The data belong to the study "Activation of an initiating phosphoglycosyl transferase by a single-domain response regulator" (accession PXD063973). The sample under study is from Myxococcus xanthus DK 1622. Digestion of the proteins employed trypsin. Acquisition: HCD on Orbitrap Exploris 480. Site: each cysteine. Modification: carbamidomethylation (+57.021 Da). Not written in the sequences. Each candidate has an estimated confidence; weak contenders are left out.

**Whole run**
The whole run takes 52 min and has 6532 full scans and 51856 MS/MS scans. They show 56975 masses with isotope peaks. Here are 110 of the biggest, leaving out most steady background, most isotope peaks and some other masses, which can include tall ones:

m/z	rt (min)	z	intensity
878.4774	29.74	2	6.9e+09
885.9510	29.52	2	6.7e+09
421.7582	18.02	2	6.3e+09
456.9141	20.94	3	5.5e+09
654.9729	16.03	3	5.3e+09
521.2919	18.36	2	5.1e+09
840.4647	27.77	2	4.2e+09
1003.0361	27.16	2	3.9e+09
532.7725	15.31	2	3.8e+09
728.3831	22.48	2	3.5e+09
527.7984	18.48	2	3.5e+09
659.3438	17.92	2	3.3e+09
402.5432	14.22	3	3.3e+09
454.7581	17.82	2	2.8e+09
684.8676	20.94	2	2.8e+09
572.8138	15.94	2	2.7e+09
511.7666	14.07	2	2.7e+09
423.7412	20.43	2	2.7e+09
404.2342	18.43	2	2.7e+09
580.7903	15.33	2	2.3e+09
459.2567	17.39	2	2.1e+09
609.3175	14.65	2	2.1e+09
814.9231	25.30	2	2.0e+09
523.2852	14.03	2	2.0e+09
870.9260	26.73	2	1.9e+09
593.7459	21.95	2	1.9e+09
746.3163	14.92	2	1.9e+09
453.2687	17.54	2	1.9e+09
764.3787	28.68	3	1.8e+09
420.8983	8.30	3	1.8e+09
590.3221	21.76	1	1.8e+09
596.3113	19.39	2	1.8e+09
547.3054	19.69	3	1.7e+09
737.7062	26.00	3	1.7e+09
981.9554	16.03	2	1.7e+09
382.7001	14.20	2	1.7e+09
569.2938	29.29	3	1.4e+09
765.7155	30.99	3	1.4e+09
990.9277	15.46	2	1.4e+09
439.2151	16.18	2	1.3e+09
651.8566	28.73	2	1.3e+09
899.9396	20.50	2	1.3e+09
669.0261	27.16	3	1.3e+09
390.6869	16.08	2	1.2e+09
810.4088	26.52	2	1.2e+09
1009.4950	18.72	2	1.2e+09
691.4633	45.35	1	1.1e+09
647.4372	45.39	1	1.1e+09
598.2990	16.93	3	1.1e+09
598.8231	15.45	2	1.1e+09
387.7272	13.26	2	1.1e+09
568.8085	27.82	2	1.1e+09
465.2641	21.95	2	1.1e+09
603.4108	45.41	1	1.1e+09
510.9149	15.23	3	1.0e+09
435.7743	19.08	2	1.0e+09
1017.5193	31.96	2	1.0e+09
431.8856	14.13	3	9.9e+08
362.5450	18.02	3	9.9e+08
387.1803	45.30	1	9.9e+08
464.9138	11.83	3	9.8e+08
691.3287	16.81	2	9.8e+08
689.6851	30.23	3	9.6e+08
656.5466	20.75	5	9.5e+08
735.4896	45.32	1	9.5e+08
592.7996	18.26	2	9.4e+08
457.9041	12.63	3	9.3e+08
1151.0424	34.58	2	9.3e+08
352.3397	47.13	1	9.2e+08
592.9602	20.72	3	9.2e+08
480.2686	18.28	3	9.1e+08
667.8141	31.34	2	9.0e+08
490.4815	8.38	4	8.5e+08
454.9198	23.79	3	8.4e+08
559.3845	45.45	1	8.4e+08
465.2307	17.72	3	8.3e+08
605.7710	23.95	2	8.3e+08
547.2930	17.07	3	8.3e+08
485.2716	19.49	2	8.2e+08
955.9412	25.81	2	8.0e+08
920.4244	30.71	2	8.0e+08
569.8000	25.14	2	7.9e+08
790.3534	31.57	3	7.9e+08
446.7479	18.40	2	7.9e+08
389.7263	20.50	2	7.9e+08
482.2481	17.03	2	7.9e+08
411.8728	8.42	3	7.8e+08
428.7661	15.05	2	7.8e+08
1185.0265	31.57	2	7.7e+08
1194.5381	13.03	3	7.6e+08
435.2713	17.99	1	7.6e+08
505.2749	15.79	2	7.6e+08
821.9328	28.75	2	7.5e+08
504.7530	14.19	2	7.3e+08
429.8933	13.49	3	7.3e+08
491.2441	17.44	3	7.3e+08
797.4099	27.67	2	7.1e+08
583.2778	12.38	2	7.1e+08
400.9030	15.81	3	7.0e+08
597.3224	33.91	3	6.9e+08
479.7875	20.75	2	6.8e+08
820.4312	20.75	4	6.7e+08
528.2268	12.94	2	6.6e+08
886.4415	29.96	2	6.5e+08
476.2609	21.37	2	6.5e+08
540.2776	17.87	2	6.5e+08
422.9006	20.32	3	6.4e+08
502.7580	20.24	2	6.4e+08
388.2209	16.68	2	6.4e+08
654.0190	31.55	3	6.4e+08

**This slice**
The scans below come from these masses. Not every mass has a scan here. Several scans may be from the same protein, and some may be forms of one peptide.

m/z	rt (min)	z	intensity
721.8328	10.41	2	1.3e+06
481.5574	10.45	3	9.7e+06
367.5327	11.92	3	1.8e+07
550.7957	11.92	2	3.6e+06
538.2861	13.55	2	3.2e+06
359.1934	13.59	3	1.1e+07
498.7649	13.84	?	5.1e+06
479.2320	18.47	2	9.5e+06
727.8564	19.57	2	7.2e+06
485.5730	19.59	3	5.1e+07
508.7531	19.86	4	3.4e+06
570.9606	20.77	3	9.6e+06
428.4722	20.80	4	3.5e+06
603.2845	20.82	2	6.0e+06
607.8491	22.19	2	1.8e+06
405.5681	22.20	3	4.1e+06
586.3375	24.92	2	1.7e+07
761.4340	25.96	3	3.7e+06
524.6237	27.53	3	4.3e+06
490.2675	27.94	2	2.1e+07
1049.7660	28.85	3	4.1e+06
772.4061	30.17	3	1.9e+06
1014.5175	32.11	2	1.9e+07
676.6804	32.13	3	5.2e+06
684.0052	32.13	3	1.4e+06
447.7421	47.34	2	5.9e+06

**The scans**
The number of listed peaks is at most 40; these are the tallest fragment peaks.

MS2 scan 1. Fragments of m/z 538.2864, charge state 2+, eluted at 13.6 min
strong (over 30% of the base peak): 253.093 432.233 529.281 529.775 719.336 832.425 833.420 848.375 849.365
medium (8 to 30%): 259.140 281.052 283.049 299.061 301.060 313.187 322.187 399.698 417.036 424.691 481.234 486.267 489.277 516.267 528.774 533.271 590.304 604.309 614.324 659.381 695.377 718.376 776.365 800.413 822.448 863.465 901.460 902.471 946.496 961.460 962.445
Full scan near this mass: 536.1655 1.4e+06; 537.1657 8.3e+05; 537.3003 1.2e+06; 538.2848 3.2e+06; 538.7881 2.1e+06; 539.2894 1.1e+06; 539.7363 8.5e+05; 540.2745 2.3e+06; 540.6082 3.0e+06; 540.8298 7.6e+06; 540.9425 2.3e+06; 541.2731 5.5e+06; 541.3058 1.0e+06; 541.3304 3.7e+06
Best candidate: SRLEQWTR (99%)
What each peak is: 259.140 is y2-NH3 | 486.267 is b4 | 529.281 is p-H2O^2 | 529.775 is p-NH3^2 | 590.304 is y4 | 614.324 is b5 | 719.336 is y5 | 800.413 is b6 | 832.425 is y6 | 901.460 is b7 | 902.471 is b7 13C

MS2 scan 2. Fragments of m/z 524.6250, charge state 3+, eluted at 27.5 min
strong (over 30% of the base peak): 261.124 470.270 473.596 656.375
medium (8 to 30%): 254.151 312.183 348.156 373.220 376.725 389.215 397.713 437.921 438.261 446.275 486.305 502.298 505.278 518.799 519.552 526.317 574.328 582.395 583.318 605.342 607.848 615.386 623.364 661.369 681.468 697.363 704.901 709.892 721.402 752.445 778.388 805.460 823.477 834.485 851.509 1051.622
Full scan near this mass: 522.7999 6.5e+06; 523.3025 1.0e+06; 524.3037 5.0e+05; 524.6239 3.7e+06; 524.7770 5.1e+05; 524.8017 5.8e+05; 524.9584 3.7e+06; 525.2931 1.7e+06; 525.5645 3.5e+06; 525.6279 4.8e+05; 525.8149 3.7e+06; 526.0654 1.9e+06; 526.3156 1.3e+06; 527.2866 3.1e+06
Best candidate: YPPYSLVHLINQK (99%)
What each peak is: 261.124 is b2 | 348.156 is internal PYS | 376.725 is y6^2 | 389.215 is y3 | 437.921 is y11^3 | 470.270 is y12^3 | 502.298 is y4 | 526.317 is y9^2 | 583.318 is b10-H2O^2 | 607.848 is y10^2 | 615.386 is y5 | 656.375 is y11^2 | 697.363 is internal PYSLVH | 704.901 is y12^2 | 752.445 is y6 | 834.485 is y7-NH3 | 851.509 is y7 | 1051.622 is y9
Probably co-isolated: LKNLLVPGVEGGVTVHIPTR, charge 4, m/z 525.56; its peaks: 373.220 is y3 | 486.305 is y4 | 582.395 is b5 | 623.364 is y5 | 681.468 is b6 | 823.477 is y7

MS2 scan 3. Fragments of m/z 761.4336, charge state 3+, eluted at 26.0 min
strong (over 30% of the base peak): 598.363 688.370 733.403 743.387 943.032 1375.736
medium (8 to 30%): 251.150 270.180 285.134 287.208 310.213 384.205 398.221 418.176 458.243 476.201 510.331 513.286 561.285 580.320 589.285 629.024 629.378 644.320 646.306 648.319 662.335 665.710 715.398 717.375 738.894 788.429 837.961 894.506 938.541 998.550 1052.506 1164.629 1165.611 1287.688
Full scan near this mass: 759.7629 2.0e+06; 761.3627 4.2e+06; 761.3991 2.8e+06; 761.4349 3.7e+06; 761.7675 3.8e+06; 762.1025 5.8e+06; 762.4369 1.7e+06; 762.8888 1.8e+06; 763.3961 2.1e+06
Best candidate: AVVQPLVVTPNPEPKDPINVR (99%)
What each peak is: 270.180 is b3 | 310.213 is internal PLV | 510.331 is internal PLVVT | 598.363 is y5 | 688.370 is y12^2 | 738.894 is y13^2 | 788.429 is y14^2 | 837.961 is y15^2 | 894.506 is y16^2 | 938.541 is y8 | 943.032 is y17^2 | 998.550 is y18-NH3^2 | 1164.629 is y10 | 1375.736 is y12

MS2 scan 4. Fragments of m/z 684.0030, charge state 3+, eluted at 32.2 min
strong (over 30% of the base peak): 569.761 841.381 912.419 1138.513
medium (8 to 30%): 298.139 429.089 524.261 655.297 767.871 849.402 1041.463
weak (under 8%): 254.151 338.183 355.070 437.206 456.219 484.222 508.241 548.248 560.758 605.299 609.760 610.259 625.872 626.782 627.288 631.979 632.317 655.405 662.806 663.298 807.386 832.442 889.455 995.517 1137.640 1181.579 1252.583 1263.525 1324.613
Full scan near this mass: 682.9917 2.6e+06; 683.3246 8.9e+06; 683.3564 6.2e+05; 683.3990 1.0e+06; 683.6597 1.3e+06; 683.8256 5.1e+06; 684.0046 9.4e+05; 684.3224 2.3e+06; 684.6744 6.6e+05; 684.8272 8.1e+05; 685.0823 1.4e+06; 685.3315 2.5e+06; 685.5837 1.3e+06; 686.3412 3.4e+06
Best candidate: VGPVYPLPGGSDPTMGWVAK with a sodium ion in place of a proton (+21.982 Da) (unlocalised) (40%); other (60%)
What each peak is: 254.151 is b3 | 548.248 is y10-H2O^2 | 631.979 is y18^3 | 632.317 is y18^3 13C | 662.806 is y13^2 | 767.871 is y15^2 | 849.402 is y16^2 | 889.455 is y8 | 1324.613 is y13

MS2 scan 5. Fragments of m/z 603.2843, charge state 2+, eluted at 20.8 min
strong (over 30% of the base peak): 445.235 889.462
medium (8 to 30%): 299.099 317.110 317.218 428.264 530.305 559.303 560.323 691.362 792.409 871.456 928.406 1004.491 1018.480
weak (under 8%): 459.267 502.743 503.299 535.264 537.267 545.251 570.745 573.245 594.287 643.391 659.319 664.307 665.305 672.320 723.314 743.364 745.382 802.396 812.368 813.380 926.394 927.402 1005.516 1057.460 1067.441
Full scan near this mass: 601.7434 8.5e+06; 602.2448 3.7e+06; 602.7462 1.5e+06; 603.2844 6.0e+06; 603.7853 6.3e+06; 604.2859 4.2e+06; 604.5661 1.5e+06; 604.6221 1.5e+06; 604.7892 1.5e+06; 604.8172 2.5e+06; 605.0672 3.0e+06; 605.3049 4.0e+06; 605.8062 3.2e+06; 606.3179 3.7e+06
Best candidate: GGSDPTMGWVAK (99%)
What each peak is: 299.099 is b4-H2O | 317.110 is b4 | 317.218 is y3 | 445.235 is y8^2 | 502.743 is y9^2 | 503.299 is y4 | 560.323 is y5 | 594.287 is p-H2O^2 | 672.320 is internal PTMGWV | 691.362 is y6 | 792.409 is y7 | 871.456 is y8-H2O | 889.462 is y8 | 1004.491 is y9

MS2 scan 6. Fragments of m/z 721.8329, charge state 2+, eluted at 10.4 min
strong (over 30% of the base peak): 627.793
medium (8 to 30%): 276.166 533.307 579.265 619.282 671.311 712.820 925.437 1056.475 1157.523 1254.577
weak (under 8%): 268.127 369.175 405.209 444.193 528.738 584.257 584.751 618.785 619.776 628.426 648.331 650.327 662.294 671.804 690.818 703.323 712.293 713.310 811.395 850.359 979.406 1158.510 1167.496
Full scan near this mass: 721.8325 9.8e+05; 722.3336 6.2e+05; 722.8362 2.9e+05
Best candidate: TSPTMNYDKETR (99%)
What each peak is: 268.127 is b3-H2O | 276.166 is y2 | 369.175 is b4-H2O | 405.209 is y3 | 444.193 is internal PTMN | 528.738 is y8^2 | 533.307 is y4 | 579.265 is y9^2 | 584.257 is b10^2 | 618.785 is y10-H2O^2 | 619.282 is y10-NH3^2 | 627.793 is y10^2 | 648.331 is y5 | 671.311 is y11^2 | 712.820 is p-H2O^2 | 811.395 is y6 | 925.437 is y7 | 1056.475 is y8 | 1157.523 is y9 | 1167.496 is b10 | 1254.577 is y10

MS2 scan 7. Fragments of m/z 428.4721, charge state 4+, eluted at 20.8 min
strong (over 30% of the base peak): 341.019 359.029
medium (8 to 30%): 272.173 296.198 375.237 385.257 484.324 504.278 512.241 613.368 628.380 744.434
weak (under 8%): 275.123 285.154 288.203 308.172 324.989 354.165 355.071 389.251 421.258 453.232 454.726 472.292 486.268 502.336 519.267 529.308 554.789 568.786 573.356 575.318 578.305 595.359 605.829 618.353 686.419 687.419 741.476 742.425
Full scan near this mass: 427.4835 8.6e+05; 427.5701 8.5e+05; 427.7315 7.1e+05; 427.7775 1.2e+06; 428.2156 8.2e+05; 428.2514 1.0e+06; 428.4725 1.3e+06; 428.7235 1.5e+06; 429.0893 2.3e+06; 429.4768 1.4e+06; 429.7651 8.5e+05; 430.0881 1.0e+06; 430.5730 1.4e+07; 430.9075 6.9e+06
Best candidate: HGLLKDEDDLAESLR (99%)
What each peak is: 288.203 is y2 | 308.172 is b3 | 375.237 is y3 | 421.258 is b4 | 454.726 is b8^2 | 486.268 is y4-H2O | 504.278 is y4 | 512.241 is b9^2 | 568.786 is b10^2 | 575.318 is y5

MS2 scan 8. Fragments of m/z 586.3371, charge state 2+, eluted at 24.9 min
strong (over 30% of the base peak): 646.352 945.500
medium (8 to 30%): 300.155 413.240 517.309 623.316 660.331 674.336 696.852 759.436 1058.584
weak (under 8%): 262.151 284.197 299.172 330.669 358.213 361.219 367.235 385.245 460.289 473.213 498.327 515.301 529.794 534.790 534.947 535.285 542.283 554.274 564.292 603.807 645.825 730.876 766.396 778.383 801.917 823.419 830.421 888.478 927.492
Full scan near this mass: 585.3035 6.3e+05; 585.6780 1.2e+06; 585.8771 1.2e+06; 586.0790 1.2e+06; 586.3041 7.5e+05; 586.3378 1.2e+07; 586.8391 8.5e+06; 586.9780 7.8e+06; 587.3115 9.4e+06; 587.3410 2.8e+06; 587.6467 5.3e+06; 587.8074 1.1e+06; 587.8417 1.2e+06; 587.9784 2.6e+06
Best candidate: LLGEIEGVSVR (99%)
What each peak is: 284.197 is b3 | 300.155 is internal LGE | 361.219 is y3 | 385.245 is a4 | 413.240 is b4 | 460.289 is y4 | 517.309 is y5 | 529.794 is y10^2 | 646.352 is y6 | 759.436 is y7 | 888.478 is y8 | 927.492 is y9-H2O | 945.500 is y9 | 1058.584 is y10

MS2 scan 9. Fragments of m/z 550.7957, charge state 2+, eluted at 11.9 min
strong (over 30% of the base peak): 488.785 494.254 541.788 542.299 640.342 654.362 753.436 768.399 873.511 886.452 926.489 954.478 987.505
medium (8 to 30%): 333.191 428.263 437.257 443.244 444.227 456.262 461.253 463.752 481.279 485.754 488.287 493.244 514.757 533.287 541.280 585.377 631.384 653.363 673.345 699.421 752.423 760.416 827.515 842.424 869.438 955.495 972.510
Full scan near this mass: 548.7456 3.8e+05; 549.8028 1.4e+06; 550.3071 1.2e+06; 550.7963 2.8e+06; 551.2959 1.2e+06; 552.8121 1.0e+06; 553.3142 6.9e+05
Best candidate: ITGRPDQWK (99%)
What each peak is: 333.191 is y2 | 428.263 is b4 | 444.227 is y3-NH3 | 461.253 is y3 | 494.254 is y8^2 | 541.788 is p-H2O^2 | 640.342 is b6 | 768.399 is b7 | 869.438 is y7-NH3 | 886.452 is y7 | 926.489 is a8 | 954.478 is b8 | 987.505 is y8

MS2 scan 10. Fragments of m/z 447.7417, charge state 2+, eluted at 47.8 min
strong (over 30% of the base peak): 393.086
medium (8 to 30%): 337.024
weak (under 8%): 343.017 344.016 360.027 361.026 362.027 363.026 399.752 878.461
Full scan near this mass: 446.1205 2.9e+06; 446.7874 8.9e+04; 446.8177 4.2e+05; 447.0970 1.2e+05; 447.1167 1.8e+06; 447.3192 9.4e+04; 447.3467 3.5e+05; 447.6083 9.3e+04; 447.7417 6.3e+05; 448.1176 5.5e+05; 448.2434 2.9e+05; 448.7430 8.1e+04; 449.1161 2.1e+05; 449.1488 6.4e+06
Best candidate: no confident match

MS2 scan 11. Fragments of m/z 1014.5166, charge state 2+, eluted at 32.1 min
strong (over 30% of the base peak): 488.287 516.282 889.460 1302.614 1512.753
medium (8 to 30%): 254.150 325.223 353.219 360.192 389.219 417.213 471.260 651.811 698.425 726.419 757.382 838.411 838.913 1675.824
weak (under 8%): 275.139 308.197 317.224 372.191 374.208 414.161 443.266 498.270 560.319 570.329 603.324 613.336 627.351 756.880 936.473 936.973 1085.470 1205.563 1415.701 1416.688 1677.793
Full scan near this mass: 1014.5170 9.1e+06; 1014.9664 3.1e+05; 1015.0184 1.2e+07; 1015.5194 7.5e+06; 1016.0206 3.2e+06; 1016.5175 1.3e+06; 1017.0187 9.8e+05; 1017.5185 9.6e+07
Best candidate: VGPVYPLPGGSDPTMGWVAK (99%)
What each peak is: 254.150 is b3 | 308.197 is internal PLP | 325.223 is a4 | 353.219 is b4 | 360.192 is internal PVY | 374.208 is internal YPL | 414.161 is internal PGGSD | 417.213 is internal GPVY | 471.260 is internal YPLP | 488.287 is a5 | 498.270 is b5-H2O | 516.282 is b5 | 560.319 is y5 | 570.329 is internal PVYPL | 613.336 is b6 | 651.811 is y13^2 | 698.425 is a7 | 726.419 is b7 | 756.880 is y15^2 | 757.382 is y15^2 13C | 838.411 is y16^2 | 838.913 is y16^2 13C | 889.460 is y8 | 936.473 is y18^2 | 936.973 is y18^2 13C | 1205.563 is y12 | 1302.614 is y13 | 1415.701 is y14 | 1512.753 is y15 | 1675.824 is y16

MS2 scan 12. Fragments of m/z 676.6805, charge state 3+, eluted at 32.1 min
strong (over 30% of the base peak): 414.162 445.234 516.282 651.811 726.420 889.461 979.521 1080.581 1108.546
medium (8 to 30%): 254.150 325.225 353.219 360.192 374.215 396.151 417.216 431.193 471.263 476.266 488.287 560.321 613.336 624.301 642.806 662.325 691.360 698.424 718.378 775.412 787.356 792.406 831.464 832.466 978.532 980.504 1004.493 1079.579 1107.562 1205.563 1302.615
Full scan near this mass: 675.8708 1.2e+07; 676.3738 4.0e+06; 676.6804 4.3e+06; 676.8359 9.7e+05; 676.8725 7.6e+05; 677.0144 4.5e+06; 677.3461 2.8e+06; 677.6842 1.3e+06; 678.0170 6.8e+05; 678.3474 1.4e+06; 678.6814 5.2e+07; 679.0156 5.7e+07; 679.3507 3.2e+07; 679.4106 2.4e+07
Same neutral mass as scan 11, in a different charge state and at about the same time. Shared peaks include scan 11's b5, b6, b7, y5, y8, y12, y13 and y13^2.
Best candidate: VGPVYPLPGGSDPTMGWVAK (99%)
What each peak is: 254.150 is b3 | 325.225 is a4 | 353.219 is b4 | 360.192 is internal PVY | 414.162 is internal PGGSD | 417.216 is internal GPVY | 445.234 is y8^2 | 471.263 is internal YPLP | 488.287 is a5 | 516.282 is b5 | 560.321 is y5 | 613.336 is b6 | 642.806 is y13-H2O^2 | 651.811 is y13^2 | 691.360 is y6 | 698.424 is a7 | 726.420 is b7 | 792.406 is y7 | 889.461 is y8 | 1004.493 is y9 | 1205.563 is y12 | 1302.615 is y13
Probably co-isolated: MIEGFLGEGPFR, charge 2, m/z 676.84; its peaks: 431.193 is b4 | 662.325 is y6 | 775.412 is y7 | 1108.546 is y10

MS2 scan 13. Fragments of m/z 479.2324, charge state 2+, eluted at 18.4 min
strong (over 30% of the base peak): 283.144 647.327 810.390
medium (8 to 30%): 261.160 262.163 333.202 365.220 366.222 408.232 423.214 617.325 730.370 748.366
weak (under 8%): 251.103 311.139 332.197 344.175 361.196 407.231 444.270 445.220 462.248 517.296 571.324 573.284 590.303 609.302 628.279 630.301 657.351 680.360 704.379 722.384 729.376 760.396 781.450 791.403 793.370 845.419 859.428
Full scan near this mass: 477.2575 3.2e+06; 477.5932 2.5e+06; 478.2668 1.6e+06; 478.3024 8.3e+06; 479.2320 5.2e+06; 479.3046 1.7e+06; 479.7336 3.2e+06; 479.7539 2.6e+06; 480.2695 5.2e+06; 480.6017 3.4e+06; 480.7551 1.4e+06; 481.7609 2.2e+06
Best candidate: FYGQTWR (99%)
What each peak is: 283.144 is a2 | 311.139 is b2 | 344.175 is y2-NH3 | 361.196 is y2 | 445.220 is y3-NH3 | 462.248 is y3 | 573.284 is y4-NH3 | 590.303 is y4 | 630.301 is y5-NH3 | 647.327 is y5 | 793.370 is y6-NH3 | 810.390 is y6

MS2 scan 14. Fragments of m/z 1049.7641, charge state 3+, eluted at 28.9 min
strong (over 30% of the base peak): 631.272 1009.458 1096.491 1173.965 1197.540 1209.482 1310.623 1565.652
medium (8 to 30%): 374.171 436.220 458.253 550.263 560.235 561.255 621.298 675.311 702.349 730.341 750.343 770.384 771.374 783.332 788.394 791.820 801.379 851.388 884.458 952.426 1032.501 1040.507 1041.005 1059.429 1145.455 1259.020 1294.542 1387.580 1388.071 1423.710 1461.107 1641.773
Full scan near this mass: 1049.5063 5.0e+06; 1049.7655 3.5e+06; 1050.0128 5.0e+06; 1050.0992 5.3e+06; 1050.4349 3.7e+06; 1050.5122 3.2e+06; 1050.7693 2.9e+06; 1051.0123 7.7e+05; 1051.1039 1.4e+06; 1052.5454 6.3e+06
Best candidate: PEFGEAVAGGDGADDGHPEDCVFCAEWPR (90%)
What each peak is: 374.171 is b3 | 458.253 is y3 | 560.235 is b5 | 631.272 is b6 | 702.349 is a7 | 730.341 is b7 | 783.332 is y12^2 | 791.820 is b17^2 | 801.379 is b8 | 1059.429 is y18^2 | 1145.455 is y20^2 | 1173.965 is y21^2 | 1209.482 is y22^2 | 1259.020 is y23^2 | 1294.542 is y24^2 | 1387.580 is y26^2 | 1388.071 is y26^2 13C | 1461.107 is y27^2 | 1565.652 is y12

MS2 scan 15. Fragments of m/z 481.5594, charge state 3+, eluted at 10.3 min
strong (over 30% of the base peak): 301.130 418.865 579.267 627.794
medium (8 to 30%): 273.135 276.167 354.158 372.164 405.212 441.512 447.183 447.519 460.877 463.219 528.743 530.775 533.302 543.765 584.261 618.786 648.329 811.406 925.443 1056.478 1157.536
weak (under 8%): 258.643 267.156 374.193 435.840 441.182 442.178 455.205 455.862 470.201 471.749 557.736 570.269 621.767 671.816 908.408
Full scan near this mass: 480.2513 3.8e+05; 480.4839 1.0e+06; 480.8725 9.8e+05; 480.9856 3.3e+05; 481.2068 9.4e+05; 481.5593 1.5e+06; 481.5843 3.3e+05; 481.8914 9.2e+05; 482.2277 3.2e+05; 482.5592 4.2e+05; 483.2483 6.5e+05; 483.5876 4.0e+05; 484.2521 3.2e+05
The same neutral mass as scan 6, in a different charge state and at about the same time. The peaks in common include scan 6's y5, y6, y7, y8, y8^2, y9, y9^2 and y10^2.
Best candidate: TSPTMNYDKETR (99%)
What each peak is: 258.643 is y4-NH3^2 | 267.156 is y4^2 | 276.167 is y2 | 405.212 is y3 | 418.865 is y10^3 | 463.219 is y7^2 | 528.743 is y8^2 | 533.302 is y4 | 570.269 is y9-H2O^2 | 579.267 is y9^2 | 584.261 is b10^2 | 618.786 is y10-H2O^2 | 627.794 is y10^2 | 648.329 is y5 | 811.406 is y6 | 908.408 is y7-NH3 | 925.443 is y7 | 1056.478 is y8 | 1157.536 is y9

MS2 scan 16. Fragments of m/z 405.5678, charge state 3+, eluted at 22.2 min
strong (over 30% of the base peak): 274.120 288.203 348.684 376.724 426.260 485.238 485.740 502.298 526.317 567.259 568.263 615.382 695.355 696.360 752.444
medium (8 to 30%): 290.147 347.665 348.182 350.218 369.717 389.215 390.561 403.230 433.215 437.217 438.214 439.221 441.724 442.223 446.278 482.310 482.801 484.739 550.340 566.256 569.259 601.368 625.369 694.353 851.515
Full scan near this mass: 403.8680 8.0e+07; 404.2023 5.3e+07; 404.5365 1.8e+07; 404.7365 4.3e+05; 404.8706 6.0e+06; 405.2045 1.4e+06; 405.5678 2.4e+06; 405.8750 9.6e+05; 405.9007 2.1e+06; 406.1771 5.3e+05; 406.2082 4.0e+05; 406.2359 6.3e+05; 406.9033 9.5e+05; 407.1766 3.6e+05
Against scan 2, the neutral mass is about 357.17 Da lighter. The peaks in common include scan 2's y3, y4, y5, y6, y6^2, y7 and y9^2.
Best candidate: YSLVHLINQK (99%)
What each peak is: 350.218 is internal LVH | 376.724 is y6^2 | 389.215 is y3 | 426.260 is y7^2 | 482.801 is y8^2 | 502.298 is y4 | 526.317 is y9^2 | 615.382 is y5 | 752.444 is y6 | 851.515 is y7

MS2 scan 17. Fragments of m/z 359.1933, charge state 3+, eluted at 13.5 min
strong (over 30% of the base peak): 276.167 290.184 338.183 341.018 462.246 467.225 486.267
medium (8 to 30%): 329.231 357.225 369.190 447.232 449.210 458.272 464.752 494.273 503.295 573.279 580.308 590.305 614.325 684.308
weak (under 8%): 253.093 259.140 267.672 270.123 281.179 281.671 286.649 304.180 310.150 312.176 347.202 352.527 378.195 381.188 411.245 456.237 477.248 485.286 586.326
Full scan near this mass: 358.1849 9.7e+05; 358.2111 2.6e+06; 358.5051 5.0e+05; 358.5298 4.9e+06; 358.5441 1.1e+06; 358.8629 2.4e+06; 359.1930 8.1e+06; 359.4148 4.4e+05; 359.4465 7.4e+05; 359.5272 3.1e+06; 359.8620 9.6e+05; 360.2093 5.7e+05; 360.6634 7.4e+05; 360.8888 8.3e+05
The same neutral mass as scan 1, at another charge and at about the same time. Recurring here: scan 1's b4, b5 and y4.
Best candidate: SRLEQWTR (95%)
What each peak is: 259.140 is y2-NH3 | 276.167 is y2 | 286.649 is y4-H2O^2 | 329.231 is a3 | 357.225 is b3 | 458.272 is a4 | 462.246 is y3 | 486.267 is b4 | 573.279 is y4-NH3 | 586.326 is a5 | 590.305 is y4 | 614.325 is b5
Probably co-isolated: HKDLLEYR, charge 3, m/z 358.53; its peaks: 338.183 is y2 | 381.188 is b3 | 467.225 is y3 | 494.273 is b4 | 580.308 is y4

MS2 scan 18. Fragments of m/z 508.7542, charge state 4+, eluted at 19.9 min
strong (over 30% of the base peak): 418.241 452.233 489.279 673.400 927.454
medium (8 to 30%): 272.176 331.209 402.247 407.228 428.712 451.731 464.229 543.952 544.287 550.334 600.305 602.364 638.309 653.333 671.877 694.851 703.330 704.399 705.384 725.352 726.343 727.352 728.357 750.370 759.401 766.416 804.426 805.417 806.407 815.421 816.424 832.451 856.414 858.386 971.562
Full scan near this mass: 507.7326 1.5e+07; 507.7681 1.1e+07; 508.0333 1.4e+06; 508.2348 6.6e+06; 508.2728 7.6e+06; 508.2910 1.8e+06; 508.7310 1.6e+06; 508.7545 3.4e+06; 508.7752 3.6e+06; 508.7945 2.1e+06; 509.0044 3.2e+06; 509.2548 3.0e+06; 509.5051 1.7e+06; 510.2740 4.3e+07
Best candidate: DTWLQLHYTDHSKPYK (90%)
What each peak is: 407.228 is y3 | 543.952 is y13^3 | 544.287 is y13^3 13C | 638.309 is y10^2 | 694.851 is y11^2 | 750.370 is y12-NH3^2 | 815.421 is y13^2

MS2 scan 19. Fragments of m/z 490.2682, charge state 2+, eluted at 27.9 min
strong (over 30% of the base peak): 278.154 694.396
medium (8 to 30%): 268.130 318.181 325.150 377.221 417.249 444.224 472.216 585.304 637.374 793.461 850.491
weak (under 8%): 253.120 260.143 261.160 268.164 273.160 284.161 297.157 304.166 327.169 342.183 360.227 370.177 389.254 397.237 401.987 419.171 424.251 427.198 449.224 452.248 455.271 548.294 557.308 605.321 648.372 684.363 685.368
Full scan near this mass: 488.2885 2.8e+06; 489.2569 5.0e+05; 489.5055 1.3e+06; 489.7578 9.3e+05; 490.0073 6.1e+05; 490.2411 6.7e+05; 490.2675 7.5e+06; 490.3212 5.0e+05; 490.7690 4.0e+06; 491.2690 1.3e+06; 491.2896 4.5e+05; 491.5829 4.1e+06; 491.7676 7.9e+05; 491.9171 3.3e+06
Best candidate: EGVGFLVMK (99%)
What each peak is: 260.143 is y2-H2O | 261.160 is internal FL | 268.130 is b3-H2O | 278.154 is y2 | 304.166 is internal VGF | 318.181 is internal GFL | 325.150 is b4-H2O | 360.227 is internal FLV | 377.221 is y3 | 397.237 is y7^2 | 417.249 is internal VGFL | 472.216 is b5-H2O | 585.304 is b6-H2O | 637.374 is y5 | 694.396 is y6 | 793.461 is y7 | 850.491 is y8

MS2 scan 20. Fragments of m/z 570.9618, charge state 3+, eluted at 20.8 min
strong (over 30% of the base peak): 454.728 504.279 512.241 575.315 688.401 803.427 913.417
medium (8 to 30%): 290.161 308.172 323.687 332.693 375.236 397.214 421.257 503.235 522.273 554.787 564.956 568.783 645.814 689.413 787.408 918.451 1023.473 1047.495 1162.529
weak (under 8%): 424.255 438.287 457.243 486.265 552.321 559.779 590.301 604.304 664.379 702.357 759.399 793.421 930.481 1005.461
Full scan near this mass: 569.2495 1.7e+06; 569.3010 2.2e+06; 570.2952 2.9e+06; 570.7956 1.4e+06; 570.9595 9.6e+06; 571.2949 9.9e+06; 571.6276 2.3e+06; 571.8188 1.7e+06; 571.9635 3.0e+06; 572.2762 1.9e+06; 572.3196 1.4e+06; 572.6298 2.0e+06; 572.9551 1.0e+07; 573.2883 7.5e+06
Same neutral mass as scan 7, at another charge and at about the same time. Recurring here: scan 7's b3, b4, b8^2, b9^2, b10^2, y3, y4 and y5.
Best candidate: HGLLKDEDDLAESLR (99%)
What each peak is: 290.161 is b3-H2O | 308.172 is b3 | 323.687 is b6-H2O^2 | 332.693 is b6^2 | 375.236 is y3 | 397.214 is b7^2 | 421.257 is b4 | 454.728 is b8^2 | 486.265 is y4-H2O | 503.235 is b9-H2O^2 | 504.279 is y4 | 512.241 is b9^2 | 559.779 is b10-H2O^2 | 564.956 is p-H2O^3 | 568.783 is b10^2 | 575.315 is y5 | 604.304 is b11^2 | 645.814 is y11^2 | 664.379 is b6 | 688.401 is y6 | 702.357 is y12^2 | 787.408 is y14^2 | 793.421 is b7 | 803.427 is y7 | 918.451 is y8 | 1005.461 is b9-H2O | 1023.473 is b9 | 1047.495 is y9 | 1162.529 is y10

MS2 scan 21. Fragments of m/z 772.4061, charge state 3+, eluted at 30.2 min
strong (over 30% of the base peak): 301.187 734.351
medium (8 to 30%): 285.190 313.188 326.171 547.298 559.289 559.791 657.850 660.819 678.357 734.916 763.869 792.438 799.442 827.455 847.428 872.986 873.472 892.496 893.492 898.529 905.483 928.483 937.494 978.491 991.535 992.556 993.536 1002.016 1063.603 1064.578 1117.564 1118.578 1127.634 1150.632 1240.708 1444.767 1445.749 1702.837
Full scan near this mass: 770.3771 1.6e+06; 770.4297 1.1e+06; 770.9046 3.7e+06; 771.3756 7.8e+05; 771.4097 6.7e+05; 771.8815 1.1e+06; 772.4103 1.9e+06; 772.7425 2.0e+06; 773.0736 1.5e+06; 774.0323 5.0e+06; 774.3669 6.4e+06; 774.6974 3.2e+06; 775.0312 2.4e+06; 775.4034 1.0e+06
Best candidate: AGALEEFEVEIGATPHHIIPGK (90%)
What each peak is: 301.187 is y3 | 313.188 is b4 | 734.916 is y14^2 | 799.442 is y15^2 | 898.529 is y8 | 928.483 is y17-H2O^2 | 937.494 is y17^2 | 1002.016 is y18^2 | 1127.634 is y11 | 1240.708 is y12

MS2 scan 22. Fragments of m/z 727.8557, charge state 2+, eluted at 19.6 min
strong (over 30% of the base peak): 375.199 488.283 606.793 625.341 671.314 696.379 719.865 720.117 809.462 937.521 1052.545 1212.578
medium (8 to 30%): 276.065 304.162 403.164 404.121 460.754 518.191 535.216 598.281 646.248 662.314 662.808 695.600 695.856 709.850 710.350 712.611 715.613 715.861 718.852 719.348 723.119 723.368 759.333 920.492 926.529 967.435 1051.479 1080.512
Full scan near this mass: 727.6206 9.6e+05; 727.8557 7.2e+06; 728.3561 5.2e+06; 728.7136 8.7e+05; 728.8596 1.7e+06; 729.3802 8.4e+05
Best candidate: LECDQLAHLAER (99%)
What each peak is: 276.065 is internal CD | 304.162 is y2 | 375.199 is y3 | 403.164 is b3 | 404.121 is internal CDQ | 460.754 is y8-NH3^2 | 488.283 is y4 | 518.191 is b4 | 598.281 is y10-NH3^2 | 606.793 is y10^2 | 625.341 is y5 | 646.248 is b5 | 662.314 is y11-H2O^2 | 671.314 is y11^2 | 696.379 is y6 | 718.852 is p-H2O^2 | 719.348 is p-NH3^2 | 759.333 is b6 | 809.462 is y7 | 920.492 is y8-NH3 | 937.521 is y8 | 967.435 is b8 | 1052.545 is y9 | 1080.512 is b9 | 1212.578 is y10

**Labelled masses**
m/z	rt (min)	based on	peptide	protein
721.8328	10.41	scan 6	TSPTMNYDKETR	Uncharacterized protein (Q1DAJ7)
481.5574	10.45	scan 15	TSPTMNYDKETR	Uncharacterized protein (Q1DAJ7)
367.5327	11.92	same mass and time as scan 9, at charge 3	ITGRPDQWK	Uncharacterized protein (Q1DAJ7)
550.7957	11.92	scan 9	ITGRPDQWK	Uncharacterized protein (Q1DAJ7)
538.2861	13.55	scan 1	SRLEQWTR	Uncharacterized protein (Q1DAJ7)
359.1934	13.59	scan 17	SRLEQWTR	Uncharacterized protein (Q1DAJ7)
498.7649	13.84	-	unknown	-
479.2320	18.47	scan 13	FYGQTWR	Uncharacterized protein (Q1DAJ7)
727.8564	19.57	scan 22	LECDQLAHLAER	Uncharacterized protein (Q1DAJ7)
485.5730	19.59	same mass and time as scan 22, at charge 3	LECDQLAHLAER	Uncharacterized protein (Q1DAJ7)
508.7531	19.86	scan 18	DTWLQLHYTDHSKPYK	Uncharacterized protein (Q1DAJ7)
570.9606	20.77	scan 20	HGLLKDEDDLAESLR	Uncharacterized protein (Q1DAJ7)
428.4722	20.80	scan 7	HGLLKDEDDLAESLR	Uncharacterized protein (Q1DAJ7)
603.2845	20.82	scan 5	GGSDPTMGWVAK	Uncharacterized protein (Q1DAJ7)
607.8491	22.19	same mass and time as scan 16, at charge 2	YSLVHLINQK	Uncharacterized protein (Q1DAJ7)
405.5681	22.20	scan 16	YSLVHLINQK	Uncharacterized protein (Q1DAJ7)
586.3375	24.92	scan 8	LLGEIEGVSVR	Protein transporter, outer bacterial membrane secretin (Secretin) family (Q1D7R4)
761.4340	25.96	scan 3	AVVQPLVVTPNPEPKDPINVR	Lipoprotein (Q1D1J2)
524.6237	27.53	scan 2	YPPYSLVHLINQK	Uncharacterized protein (Q1DAJ7)
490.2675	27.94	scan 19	EGVGFLVMK	Uncharacterized protein (Q1DAJ7)
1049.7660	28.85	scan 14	PEFGEAVAGGDGADDGHPEDCVFCAEWPR	Uncharacterized protein (Q1DAJ7)
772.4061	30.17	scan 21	AGALEEFEVEIGATPHHIIPGK	Uncharacterized protein (Q1DAJ7)
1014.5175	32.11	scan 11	VGPVYPLPGGSDPTMGWVAK	Uncharacterized protein (Q1DAJ7)
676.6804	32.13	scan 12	VGPVYPLPGGSDPTMGWVAK	Uncharacterized protein (Q1DAJ7)
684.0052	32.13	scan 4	VGPVYPLPGGSDPTMGWVAK with a sodium ion in place of a proton (+21.982 Da) (unlocalised) (only a guess)	Uncharacterized protein (Q1DAJ7), if the peptide is right
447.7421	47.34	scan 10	unknown	-

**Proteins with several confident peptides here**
- Scans 1, 2, 5, 6, 7, 9, 11, 12, 13, 14, 15, 16, 17, 18, 19, 20, 21 and 22: 14 peptides of Uncharacterized protein (MXAN_2098, Q1DAJ7). These scans cover residues 2-30, 39-53, 65-106, 112-119, 163-169, 177-225, 241-253 and 261-269 of its 302 residues. Scan 4 may belong here too.